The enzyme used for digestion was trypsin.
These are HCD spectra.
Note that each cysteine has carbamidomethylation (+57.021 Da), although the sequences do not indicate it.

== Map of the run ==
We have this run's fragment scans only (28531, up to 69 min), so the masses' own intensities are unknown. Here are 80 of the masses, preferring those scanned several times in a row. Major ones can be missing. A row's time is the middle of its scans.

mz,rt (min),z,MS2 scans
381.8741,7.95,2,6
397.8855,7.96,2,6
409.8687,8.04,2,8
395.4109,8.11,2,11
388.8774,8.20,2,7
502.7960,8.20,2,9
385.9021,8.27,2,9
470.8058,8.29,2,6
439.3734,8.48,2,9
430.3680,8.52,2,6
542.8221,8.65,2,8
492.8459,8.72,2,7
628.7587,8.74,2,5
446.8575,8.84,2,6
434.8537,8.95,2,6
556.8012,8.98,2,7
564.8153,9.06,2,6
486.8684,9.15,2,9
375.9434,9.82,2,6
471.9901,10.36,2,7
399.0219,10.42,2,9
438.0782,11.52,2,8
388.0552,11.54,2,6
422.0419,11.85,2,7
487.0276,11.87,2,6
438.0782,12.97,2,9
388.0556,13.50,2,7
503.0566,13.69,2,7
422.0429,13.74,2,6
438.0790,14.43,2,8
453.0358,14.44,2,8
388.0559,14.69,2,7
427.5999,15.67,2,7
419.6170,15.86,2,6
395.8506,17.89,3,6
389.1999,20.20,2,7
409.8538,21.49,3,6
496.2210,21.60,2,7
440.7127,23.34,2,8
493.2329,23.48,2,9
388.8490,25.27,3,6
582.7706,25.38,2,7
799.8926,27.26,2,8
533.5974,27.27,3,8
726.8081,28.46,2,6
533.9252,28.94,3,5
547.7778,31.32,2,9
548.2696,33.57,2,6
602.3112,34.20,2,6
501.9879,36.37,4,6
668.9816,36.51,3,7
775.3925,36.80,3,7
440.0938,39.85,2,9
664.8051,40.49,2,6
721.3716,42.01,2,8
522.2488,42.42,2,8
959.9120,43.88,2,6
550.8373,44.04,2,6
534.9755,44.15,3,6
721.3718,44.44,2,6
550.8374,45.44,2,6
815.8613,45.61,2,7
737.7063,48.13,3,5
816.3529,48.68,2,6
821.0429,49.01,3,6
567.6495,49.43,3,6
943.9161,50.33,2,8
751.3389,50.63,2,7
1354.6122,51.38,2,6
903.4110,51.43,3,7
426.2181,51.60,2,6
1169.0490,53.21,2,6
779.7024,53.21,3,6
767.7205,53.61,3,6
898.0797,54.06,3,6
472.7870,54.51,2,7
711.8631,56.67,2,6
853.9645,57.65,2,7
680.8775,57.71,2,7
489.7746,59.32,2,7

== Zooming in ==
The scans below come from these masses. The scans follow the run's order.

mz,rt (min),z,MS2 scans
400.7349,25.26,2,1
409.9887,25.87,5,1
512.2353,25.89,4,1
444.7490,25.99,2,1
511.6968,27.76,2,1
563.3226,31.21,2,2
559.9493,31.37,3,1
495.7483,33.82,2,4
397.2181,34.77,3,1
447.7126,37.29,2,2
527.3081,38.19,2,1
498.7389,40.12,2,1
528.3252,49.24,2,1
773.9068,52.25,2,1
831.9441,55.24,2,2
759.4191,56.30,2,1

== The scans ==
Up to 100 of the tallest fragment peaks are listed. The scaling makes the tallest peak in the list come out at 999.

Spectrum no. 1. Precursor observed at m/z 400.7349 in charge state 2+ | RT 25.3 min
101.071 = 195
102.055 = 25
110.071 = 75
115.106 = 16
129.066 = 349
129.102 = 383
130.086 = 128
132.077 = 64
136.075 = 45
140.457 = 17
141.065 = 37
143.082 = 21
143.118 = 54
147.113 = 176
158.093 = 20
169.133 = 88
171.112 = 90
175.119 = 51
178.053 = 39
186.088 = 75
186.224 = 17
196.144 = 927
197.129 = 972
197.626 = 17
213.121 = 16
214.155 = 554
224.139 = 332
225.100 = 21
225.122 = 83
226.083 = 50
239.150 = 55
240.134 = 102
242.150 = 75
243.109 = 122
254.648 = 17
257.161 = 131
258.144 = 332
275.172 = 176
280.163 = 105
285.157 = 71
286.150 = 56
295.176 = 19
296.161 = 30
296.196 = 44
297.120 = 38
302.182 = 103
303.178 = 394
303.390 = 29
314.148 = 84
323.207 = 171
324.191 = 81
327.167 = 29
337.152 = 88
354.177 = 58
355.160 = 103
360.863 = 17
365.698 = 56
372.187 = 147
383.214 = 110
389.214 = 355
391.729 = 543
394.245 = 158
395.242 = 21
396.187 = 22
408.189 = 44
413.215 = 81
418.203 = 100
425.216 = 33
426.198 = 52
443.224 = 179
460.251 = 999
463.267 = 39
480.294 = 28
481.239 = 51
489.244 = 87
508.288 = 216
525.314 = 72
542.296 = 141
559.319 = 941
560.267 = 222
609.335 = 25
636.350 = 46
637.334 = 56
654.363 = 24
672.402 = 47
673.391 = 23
Fragment ions: 147.11 = y1 +K, 275.17 = y2 +Q, 389.21 = y3 +N, 460.25 = y4 +A, 559.32 = y5 +V, 280.16 = y5++, 672.40 = y6 +I, 242.15 = b2 +QI, 654.36 = b6, 129.10 = y1-H2O, 130.09 = y1-NH3, 257.16 = y2-H2O, 258.14 = y2-NH3, 372.19 = y3-NH3, 443.22 = y4-NH3, 542.30 = y5-NH3, 224.14 = b2-H2O, 225.12 = b2-NH3, 323.21 = b3-H2O, 324.19 = b3-NH3, 394.25 = b4-H2O, 508.29 = b5-H2O, 636.35 = b6-H2O, 637.33 = b6-NH3, 101.07 = a1, 214.16 = a2, 391.73 = p-H2O++, 143.12 = VA-CO internal, 158.09 = AN-CO internal, 171.11 = VA internal, 186.09 = AN internal, 243.11 = NQ internal, 285.16 = VAN internal, 314.15 = ANQ internal, 413.22 = VANQ internal
Peptide: QIVANQK (prob. 99%)

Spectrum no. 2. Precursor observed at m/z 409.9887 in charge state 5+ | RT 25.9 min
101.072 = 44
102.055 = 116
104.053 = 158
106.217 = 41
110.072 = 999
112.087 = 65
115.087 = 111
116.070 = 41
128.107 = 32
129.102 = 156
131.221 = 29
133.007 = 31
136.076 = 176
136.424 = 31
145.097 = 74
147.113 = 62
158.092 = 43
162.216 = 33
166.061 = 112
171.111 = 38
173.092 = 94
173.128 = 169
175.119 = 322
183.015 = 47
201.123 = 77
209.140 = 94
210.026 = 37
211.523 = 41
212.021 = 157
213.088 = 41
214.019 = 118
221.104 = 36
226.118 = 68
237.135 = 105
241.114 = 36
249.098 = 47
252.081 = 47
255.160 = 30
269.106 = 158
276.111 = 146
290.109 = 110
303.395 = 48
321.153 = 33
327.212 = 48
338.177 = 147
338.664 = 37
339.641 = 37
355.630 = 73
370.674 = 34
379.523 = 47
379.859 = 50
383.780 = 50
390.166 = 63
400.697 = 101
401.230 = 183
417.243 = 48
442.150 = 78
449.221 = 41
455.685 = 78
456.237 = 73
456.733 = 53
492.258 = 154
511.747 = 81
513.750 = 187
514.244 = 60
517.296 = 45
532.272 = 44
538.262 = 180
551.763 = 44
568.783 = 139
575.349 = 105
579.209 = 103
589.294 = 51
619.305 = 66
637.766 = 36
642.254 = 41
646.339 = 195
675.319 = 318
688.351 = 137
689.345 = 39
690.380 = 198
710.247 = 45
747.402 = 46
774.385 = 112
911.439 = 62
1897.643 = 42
Fragment ions: 175.12 = y1 +R, 338.18 = y2 +Y, 538.26 = y4 +EA, 675.32 = y5 +H, 774.39 = y6 +V, 911.44 = y7 +H, 568.78 = y9++ +PQ, 379.52 = y9+++, 619.31 = y10++ +T, 383.78 = y16^5, 269.11 = b2 +MH, 710.25 = b6, 355.63 = b6++, 455.69 = b8++ +VT, 158.09 = y1-NH3, 321.15 = y2-NH3, 511.75 = y8-NH3++, 241.11 = a2, 173.13 = VT-CO internal, 201.12 = VT internal, 209.14 = HV-CO internal, 226.12 = PQ internal, 237.14 = HV internal, 442.15 = HCSG internal, 101.07 = Imm-Q, 102.06 = Imm-E, 104.05 = Imm-M, 110.07 = Imm-H, 112.09 = Imm-R-NH3, 136.08 = Imm-Y, 379.86 = y9+++ M+1
Peptide: MHCSGHVTPQHVHEAYR (prob. 99%)

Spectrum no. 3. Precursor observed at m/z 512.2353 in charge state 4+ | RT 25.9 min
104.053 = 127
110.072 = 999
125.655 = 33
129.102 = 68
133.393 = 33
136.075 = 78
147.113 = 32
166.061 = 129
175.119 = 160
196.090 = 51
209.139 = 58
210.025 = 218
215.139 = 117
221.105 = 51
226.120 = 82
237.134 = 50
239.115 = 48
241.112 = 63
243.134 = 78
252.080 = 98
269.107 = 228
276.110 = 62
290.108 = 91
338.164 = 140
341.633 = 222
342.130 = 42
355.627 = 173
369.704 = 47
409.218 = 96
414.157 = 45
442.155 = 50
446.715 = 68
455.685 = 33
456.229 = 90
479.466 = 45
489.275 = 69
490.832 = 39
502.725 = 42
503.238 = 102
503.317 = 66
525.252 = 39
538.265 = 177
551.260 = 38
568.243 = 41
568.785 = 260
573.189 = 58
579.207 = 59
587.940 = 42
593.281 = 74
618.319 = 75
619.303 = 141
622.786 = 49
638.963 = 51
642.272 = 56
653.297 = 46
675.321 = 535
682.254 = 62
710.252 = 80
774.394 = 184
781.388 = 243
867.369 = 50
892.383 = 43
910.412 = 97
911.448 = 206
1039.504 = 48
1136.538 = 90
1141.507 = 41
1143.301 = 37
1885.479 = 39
Same neutral mass as scan 2, in a different charge state and at about the same time. The peaks in common include scan 2's b8++, y1, y4, y5, y6, y7, y9++ and y10++.
Fragment ions: 175.12 = y1 +R, 409.22 = y3 +AY, 538.27 = y4 +E, 675.32 = y5 +H, 338.16 = y5++, 774.39 = y6 +V, 911.45 = y7 +H, 456.23 = y7++, 1039.50 = y8 +Q, 568.79 = y9++ +P, 619.30 = y10++ +T, 593.28 = y15+++, 638.96 = y16+++ +H, 269.11 = b2 +MH, 573.19 = b5 +CSG, 710.25 = b6 +H, 355.63 = b6++, 455.69 = b8++ +VT, 568.24 = b10++ +PQ, 241.11 = a2, 682.25 = a6, 209.14 = HV-CO internal, 226.12 = PQ internal, 237.13 = HV internal, 503.24 = HVHE internal, 104.05 = Imm-M, 110.07 = Imm-H, 136.08 = Imm-Y
Peptide: MHCSGHVTPQHVHEAYR (prob. 99%)

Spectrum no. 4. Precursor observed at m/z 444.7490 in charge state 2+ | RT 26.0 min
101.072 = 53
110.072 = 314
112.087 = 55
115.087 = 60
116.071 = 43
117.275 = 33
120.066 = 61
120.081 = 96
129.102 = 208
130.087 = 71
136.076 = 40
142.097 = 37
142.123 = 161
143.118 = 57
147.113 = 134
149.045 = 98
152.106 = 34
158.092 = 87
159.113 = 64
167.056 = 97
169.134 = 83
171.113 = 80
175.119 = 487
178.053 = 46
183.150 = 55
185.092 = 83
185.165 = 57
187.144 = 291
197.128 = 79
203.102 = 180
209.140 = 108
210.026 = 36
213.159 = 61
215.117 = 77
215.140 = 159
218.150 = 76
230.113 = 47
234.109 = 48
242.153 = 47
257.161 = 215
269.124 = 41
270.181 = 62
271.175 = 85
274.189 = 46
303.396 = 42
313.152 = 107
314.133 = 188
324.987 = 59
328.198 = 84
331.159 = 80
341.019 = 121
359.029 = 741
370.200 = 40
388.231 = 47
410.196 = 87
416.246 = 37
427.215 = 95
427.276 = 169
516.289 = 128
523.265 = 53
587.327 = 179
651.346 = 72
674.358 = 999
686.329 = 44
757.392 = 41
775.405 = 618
Fragment ions: 175.12 = y1 +R, 274.19 = y2 +V, 388.23 = y3 +N, 516.29 = y4 +Q, 587.33 = y5 +A, 674.36 = y6 +S, 775.41 = y7 +T, 215.14 = b2 +IT, 158.09 = y1-NH3, 257.16 = y2-NH3, 757.39 = y7-H2O, 197.13 = b2-H2O, 187.14 = a2, 101.07 = Imm-Q, 112.09 = Imm-R-NH3
Peptide: ITSAQNVR (prob. 99%)

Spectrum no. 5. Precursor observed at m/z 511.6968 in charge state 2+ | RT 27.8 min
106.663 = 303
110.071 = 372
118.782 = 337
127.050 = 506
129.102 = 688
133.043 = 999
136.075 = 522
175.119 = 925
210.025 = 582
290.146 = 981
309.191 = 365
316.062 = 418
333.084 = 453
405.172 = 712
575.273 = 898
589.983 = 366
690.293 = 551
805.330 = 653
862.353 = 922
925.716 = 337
Fragment ions: 175.12 = y1 +R, 290.15 = y2 +D, 405.17 = y3 +D, 575.27 = y5 +GI, 690.29 = y6 +D, 805.33 = y7 +D, 862.35 = y8 +G, 333.08 = b3 +CGD, 133.04 = a1
Peptide: CGDDGIDDR (prob. 99%)

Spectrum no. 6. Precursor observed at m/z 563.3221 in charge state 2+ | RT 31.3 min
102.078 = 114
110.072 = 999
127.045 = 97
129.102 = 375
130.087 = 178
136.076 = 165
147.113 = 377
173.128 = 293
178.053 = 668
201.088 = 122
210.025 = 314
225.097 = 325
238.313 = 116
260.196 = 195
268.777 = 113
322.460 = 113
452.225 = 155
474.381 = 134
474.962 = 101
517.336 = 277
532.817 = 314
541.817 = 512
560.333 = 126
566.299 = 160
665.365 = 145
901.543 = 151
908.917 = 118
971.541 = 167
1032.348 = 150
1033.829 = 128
Fragment ions: -
Peptide: unknown

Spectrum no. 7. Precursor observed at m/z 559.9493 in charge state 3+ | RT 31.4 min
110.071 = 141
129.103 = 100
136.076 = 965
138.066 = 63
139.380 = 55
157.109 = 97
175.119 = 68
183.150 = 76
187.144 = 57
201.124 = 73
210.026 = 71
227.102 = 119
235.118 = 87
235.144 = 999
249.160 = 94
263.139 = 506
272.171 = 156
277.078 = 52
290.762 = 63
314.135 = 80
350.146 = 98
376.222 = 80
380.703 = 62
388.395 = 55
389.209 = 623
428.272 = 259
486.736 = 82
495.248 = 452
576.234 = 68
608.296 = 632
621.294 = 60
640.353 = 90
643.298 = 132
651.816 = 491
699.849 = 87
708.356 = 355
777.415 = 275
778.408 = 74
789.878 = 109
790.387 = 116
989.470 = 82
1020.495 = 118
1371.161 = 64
Fragment ions: 175.12 = y1 +R, 272.17 = y2 +P, 428.27 = y3 +R, 640.35 = y5 +PD, 777.42 = y6 +H, 389.21 = y6++, 495.25 = y8++ +PD, 608.30 = y10++ +PE, 651.82 = y11++ +S, 708.36 = y12++ +L, 789.88 = y13++ +Y, 263.14 = b2 +VY, 376.22 = b3 +L, 157.11 = y1-H2O, 486.74 = y8-NH3++, 643.30 = y11-NH3++, 235.14 = a2, 201.12 = LS internal, 227.10 = PE internal, 235.12 = HP internal, 314.14 = SPE internal, 350.15 = PDH internal, 110.07 = Imm-H, 136.08 = Imm-Y
Peptide: VYLSPEPDHPDRPR (prob. 99%)

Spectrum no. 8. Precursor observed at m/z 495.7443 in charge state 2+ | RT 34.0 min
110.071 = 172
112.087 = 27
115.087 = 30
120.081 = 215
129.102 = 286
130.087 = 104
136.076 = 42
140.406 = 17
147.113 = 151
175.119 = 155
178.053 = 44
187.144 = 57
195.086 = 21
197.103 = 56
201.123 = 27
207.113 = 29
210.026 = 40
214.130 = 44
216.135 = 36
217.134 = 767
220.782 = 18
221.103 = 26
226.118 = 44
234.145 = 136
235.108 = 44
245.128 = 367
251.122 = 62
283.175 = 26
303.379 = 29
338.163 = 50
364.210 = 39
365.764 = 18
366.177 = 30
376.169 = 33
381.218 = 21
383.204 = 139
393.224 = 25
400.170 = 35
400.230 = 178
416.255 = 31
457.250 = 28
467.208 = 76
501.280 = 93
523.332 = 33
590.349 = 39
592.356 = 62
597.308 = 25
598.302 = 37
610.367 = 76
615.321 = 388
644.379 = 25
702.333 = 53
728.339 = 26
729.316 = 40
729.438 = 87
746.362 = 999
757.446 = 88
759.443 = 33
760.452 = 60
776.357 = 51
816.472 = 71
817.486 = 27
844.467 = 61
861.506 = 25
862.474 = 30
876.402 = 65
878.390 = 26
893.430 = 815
Fragment ions: 175.12 = y1 +R, 400.23 = y3 +PQ, 501.28 = y4 +T, 615.32 = y5 +N, 746.36 = y6 +M, 893.43 = y7 +F, 245.13 = b2 +PF, 376.17 = b3 +M, 383.20 = y3-NH3, 597.31 = y5-H2O, 876.40 = y7-NH3, 217.13 = a2, 226.12 = PQ internal, 112.09 = Imm-R-NH3, 120.08 = Imm-F
Peptide: PFMNTPQR (prob. 99%)

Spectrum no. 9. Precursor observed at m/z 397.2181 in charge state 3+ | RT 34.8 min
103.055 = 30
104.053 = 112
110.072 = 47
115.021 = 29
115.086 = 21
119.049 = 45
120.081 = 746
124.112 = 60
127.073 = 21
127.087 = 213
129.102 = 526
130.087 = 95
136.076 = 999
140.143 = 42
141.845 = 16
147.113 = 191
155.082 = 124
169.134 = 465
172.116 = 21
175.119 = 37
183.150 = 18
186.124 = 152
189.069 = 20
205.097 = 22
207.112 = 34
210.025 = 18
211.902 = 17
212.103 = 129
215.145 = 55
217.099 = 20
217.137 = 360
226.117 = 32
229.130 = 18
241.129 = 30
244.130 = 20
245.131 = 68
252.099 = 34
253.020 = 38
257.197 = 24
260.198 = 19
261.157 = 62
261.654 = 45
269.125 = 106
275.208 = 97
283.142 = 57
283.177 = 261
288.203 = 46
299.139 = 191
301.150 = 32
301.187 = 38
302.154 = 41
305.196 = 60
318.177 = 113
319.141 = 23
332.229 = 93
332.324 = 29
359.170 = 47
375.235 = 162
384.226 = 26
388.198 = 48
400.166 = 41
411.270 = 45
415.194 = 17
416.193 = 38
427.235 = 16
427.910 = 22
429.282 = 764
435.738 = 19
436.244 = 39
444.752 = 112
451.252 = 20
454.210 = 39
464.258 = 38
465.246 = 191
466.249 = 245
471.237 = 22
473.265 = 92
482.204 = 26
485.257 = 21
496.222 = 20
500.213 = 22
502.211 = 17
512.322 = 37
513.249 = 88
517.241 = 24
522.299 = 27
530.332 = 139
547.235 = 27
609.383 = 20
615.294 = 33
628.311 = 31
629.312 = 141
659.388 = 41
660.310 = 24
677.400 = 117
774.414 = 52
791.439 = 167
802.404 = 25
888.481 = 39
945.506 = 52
Fragment ions: 147.11 = y1 +K, 275.21 = y2 +K, 332.23 = y3 +G, 429.28 = y4 +P, 215.15 = y4++, 530.33 = y5 +T, 677.40 = y6 +F, 791.44 = y7 +N, 888.48 = y8 +P, 444.75 = y8++, 945.51 = y9 +G, 473.27 = y9++, 245.13 = b2 +IM, 302.15 = b3 +G, 513.25 = b5 +PN, 660.31 = b6 +F, 129.10 = y1-H2O, 130.09 = y1-NH3, 257.20 = y2-H2O, 411.27 = y4-H2O, 512.32 = y5-H2O, 659.39 = y6-H2O, 774.41 = y7-NH3, 435.74 = y8-H2O++, 436.24 = y8-NH3++, 464.26 = y9-H2O++, 496.22 = b5-NH3, 217.14 = a2, 485.26 = a5, 269.13 = GPN internal, 283.18 = PGK internal, 359.17 = PNF internal, 384.23 = TPGK internal, 400.17 = MGPN internal, 416.19 = GPNF internal, 104.05 = Imm-M, 120.08 = Imm-F
Peptide: IMGPNFTPGKK (prob. 99%)

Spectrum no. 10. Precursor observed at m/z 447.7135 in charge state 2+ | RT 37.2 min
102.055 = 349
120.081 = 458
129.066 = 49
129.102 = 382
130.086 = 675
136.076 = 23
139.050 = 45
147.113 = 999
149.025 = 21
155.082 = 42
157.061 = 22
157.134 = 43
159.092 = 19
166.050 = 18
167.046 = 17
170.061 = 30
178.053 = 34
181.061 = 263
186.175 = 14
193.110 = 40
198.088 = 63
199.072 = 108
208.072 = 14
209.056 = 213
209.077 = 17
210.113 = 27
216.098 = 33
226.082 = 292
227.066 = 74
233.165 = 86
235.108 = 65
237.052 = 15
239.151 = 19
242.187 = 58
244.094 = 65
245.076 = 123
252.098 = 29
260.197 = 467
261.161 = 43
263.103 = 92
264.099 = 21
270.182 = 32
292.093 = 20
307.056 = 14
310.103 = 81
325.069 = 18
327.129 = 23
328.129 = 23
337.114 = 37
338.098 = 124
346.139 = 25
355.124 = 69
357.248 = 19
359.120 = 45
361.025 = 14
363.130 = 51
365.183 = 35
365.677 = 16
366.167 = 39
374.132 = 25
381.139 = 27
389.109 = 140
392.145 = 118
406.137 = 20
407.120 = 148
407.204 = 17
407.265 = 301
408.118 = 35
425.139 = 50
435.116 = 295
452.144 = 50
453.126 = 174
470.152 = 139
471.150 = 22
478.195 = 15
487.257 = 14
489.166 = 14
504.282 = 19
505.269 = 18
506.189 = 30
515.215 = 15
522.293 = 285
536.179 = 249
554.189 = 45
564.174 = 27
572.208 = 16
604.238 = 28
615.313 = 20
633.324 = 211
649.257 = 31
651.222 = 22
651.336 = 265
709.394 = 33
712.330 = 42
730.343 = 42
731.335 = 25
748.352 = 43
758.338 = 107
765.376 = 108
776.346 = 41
Fragment ions: 147.11 = y1 +K, 260.20 = y2 +L, 407.27 = y3 +F, 522.29 = y4 +D, 651.34 = y5 +E, 765.38 = y6 +N, 244.09 = b2 +EN, 129.10 = y1-H2O, 130.09 = y1-NH3, 242.19 = y2-H2O, 504.28 = y4-H2O, 505.27 = y4-NH3, 633.32 = y5-H2O, 748.35 = y6-NH3, 226.08 = b2-H2O, 227.07 = b2-NH3, 355.12 = b3-H2O, 470.15 = b4-H2O, 102.06 = a1, 216.10 = a2, 233.17 = FL-CO internal, 235.11 = DF-CO internal, 245.08 = ED internal, 261.16 = FL internal, 263.10 = DF internal, 359.12 = NED internal, 374.13 = EDF-H2O internal, 392.15 = EDF internal, 506.19 = NEDF internal, 120.08 = Imm-F
Peptide: ENEDFLK (prob. 99%)

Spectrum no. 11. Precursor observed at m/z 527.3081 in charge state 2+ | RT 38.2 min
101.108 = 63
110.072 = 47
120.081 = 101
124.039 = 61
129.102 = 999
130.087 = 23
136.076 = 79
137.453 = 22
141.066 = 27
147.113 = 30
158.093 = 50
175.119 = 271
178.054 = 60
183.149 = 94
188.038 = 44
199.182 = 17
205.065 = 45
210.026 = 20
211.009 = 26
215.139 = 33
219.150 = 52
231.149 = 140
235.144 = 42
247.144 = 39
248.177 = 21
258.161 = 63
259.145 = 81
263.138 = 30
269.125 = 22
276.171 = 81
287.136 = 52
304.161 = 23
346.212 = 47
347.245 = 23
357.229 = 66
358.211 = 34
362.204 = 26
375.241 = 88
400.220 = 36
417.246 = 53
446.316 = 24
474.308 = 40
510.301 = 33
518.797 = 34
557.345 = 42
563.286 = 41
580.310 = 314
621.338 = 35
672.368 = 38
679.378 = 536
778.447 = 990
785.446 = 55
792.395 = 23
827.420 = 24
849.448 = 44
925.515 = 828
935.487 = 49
Fragment ions: 175.12 = y1 +R, 304.16 = y2 +E, 417.25 = y3 +I, 580.31 = y4 +Y, 679.38 = y5 +V, 778.45 = y6 +V, 925.52 = y7 +F, 276.17 = b2 +KF, 375.24 = b3 +V, 474.31 = b4 +V, 158.09 = y1-NH3, 287.14 = y2-NH3, 400.22 = y3-NH3, 563.29 = y4-NH3, 258.16 = b2-H2O, 259.15 = b2-NH3, 357.23 = b3-H2O, 358.21 = b3-NH3, 101.11 = a1, 248.18 = a2, 347.25 = a3, 446.32 = a4, 518.80 = p-NH3++, 219.15 = FV-CO internal, 235.14 = VY-CO internal, 247.14 = FV internal, 263.14 = VY internal, 346.21 = FVV internal, 120.08 = Imm-F, 136.08 = Imm-Y
Peptide: KFVVYIER (prob. 99%)

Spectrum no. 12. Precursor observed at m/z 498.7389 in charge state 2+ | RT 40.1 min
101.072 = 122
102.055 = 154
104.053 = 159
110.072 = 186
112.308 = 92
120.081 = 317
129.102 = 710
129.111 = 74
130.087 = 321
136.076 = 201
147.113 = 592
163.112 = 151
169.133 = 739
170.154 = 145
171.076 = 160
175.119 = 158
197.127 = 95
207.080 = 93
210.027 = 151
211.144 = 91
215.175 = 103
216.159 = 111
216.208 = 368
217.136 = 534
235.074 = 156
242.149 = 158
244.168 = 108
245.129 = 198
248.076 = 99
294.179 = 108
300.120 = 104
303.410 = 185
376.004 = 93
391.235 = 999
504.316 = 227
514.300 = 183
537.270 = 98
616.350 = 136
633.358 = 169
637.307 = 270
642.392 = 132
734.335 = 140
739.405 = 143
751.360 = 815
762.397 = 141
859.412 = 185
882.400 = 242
Fragment ions: 147.11 = y1 +K, 294.18 = y2 +F, 391.24 = y3 +P, 504.32 = y4 +L, 633.36 = y5 +E, 762.40 = y6 +E, 235.07 = b2 +M[Oxidation]S, 129.10 = y1-H2O, 130.09 = y1-NH3, 171.08 = b2-CH4SO, 300.12 = b3-CH4SO, 207.08 = a2, 102.06 = Imm-E, 104.05 = Imm-M, 120.08 = Imm-F
Peptide: M[Oxidation]SEELPFK (prob. 99%)

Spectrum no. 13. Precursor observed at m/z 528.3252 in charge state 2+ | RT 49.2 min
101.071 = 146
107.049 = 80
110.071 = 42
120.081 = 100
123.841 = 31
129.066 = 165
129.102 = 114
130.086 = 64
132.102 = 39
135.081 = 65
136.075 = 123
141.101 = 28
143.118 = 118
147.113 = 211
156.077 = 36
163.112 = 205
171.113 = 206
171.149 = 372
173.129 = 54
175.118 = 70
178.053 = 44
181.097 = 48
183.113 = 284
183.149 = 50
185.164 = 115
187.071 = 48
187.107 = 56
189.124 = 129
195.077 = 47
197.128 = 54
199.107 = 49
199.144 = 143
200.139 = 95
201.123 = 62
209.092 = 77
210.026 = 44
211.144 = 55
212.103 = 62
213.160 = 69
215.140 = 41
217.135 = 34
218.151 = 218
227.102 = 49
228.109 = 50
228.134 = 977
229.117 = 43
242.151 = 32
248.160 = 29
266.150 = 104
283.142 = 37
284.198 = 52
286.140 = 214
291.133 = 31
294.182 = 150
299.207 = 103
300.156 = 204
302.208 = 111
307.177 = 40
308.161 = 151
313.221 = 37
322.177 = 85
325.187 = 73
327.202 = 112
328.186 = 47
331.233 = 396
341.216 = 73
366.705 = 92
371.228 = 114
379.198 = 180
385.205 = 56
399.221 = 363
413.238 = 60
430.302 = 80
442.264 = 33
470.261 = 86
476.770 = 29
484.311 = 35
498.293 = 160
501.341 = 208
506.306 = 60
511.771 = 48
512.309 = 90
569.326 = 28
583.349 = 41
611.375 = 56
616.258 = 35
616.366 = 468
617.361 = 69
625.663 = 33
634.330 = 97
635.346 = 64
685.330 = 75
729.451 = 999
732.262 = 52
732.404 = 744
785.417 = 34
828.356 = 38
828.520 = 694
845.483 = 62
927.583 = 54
Fragment ions: 147.11 = y1 +K, 218.15 = y2 +A, 331.23 = y3 +L, 430.30 = y4 +V, 501.34 = y5 +A, 616.37 = y6 +D, 729.45 = y7 +L, 828.52 = y8 +V, 927.58 = y9 +V, 129.07 = b2 +GA, 228.13 = b3 +V, 327.20 = b4 +V, 129.10 = y1-H2O, 130.09 = y1-NH3, 201.12 = y2-NH3, 313.22 = y3-H2O, 484.31 = y5-NH3, 101.07 = a2, 200.14 = a3, 299.21 = a4, 284.20 = AVL internal, 286.14 = DAV internal, 300.16 = LDA internal, 328.19 = VLD internal, 399.22 = VLDA internal
Peptide: GAVVLDAVLAK (prob. 99%)
Probable co-eluting peptide: NPLPEFLAR (2+), giving 175.12 = y1, 212.10 = b2, 325.19 = b3, 506.31 = y4, 732.40 = y6, 845.48 = y7

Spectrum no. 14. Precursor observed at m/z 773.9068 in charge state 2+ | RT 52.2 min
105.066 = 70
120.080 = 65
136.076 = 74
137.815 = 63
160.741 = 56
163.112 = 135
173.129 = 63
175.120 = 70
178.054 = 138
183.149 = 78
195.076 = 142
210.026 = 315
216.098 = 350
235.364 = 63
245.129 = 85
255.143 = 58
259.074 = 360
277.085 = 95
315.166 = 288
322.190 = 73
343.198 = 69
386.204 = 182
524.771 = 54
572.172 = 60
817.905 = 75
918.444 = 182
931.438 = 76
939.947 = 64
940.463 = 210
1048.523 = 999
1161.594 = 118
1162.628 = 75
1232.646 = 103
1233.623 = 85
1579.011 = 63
Fragment ions: 175.12 = y1 +R, 322.19 = y2 +F, 1048.52 = y9, 524.77 = y9++, 1232.65 = y11 +AL, 216.10 = b2 +SQ, 315.17 = b3 +V, 386.20 = b4 +A, 120.08 = Imm-F
Peptide: SQVALPAQGMIEFR (prob. 90%)

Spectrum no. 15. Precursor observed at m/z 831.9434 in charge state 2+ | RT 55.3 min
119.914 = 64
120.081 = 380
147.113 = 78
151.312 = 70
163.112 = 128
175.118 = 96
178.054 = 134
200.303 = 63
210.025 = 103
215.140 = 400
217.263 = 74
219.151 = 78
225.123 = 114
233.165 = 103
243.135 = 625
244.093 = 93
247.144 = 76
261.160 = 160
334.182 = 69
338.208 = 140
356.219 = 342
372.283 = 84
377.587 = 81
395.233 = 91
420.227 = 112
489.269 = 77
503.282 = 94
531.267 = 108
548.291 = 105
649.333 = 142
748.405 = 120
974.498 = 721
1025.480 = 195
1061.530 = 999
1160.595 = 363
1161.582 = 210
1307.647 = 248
Fragment ions: 147.11 = y1 +K, 420.23 = y3 +CI, 548.29 = y4 +Q, 649.33 = y5 +T, 748.41 = y6 +V, 974.50 = y8 +PE, 1061.53 = y9 +S, 531.27 = y9++, 1160.60 = y10 +V, 243.14 = b2 +EL, 356.22 = b3 +L, 503.28 = b4 +F, 225.12 = b2-H2O, 338.21 = b3-H2O, 215.14 = a2, 219.15 = FV-CO internal, 233.17 = LF-CO internal, 247.14 = FV internal, 261.16 = LF internal, 120.08 = Imm-F
Peptide: ELLFVSPEVTQCIK (prob. 99%)

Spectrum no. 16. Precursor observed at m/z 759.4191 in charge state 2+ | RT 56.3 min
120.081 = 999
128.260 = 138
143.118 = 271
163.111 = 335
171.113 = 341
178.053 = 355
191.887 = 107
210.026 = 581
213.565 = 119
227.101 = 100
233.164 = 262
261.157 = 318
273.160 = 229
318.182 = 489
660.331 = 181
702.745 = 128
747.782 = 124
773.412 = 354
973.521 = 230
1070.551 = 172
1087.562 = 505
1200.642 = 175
Fragment ions: 261.16 = y2 +NK, 660.33 = y6, 773.41 = y7 +I, 1200.64 = y11, 171.11 = b2 +AV, 318.18 = b3 +F, 973.52 = b9, 1087.56 = b10 +N, 1070.55 = b10-NH3, 143.12 = a2, 120.08 = Imm-F
Peptide: AVFLNSLIDNAVNK (prob. 99%)

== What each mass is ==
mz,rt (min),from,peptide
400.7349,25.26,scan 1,QIVANQK
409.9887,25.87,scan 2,MHCSGHVTPQHVHEAYR
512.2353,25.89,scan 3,MHCSGHVTPQHVHEAYR
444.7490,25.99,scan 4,ITSAQNVR
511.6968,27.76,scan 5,CGDDGIDDR
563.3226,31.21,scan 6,unknown
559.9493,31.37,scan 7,VYLSPEPDHPDRPR
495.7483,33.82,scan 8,PFMNTPQR
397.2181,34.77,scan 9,IMGPNFTPGKK
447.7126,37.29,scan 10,ENEDFLK
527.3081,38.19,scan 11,KFVVYIER
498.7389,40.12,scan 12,M[Oxidation]SEELPFK
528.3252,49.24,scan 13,GAVVLDAVLAK
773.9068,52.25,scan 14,SQVALPAQGMIEFR
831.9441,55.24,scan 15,ELLFVSPEVTQCIK
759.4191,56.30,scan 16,AVFLNSLIDNAVNK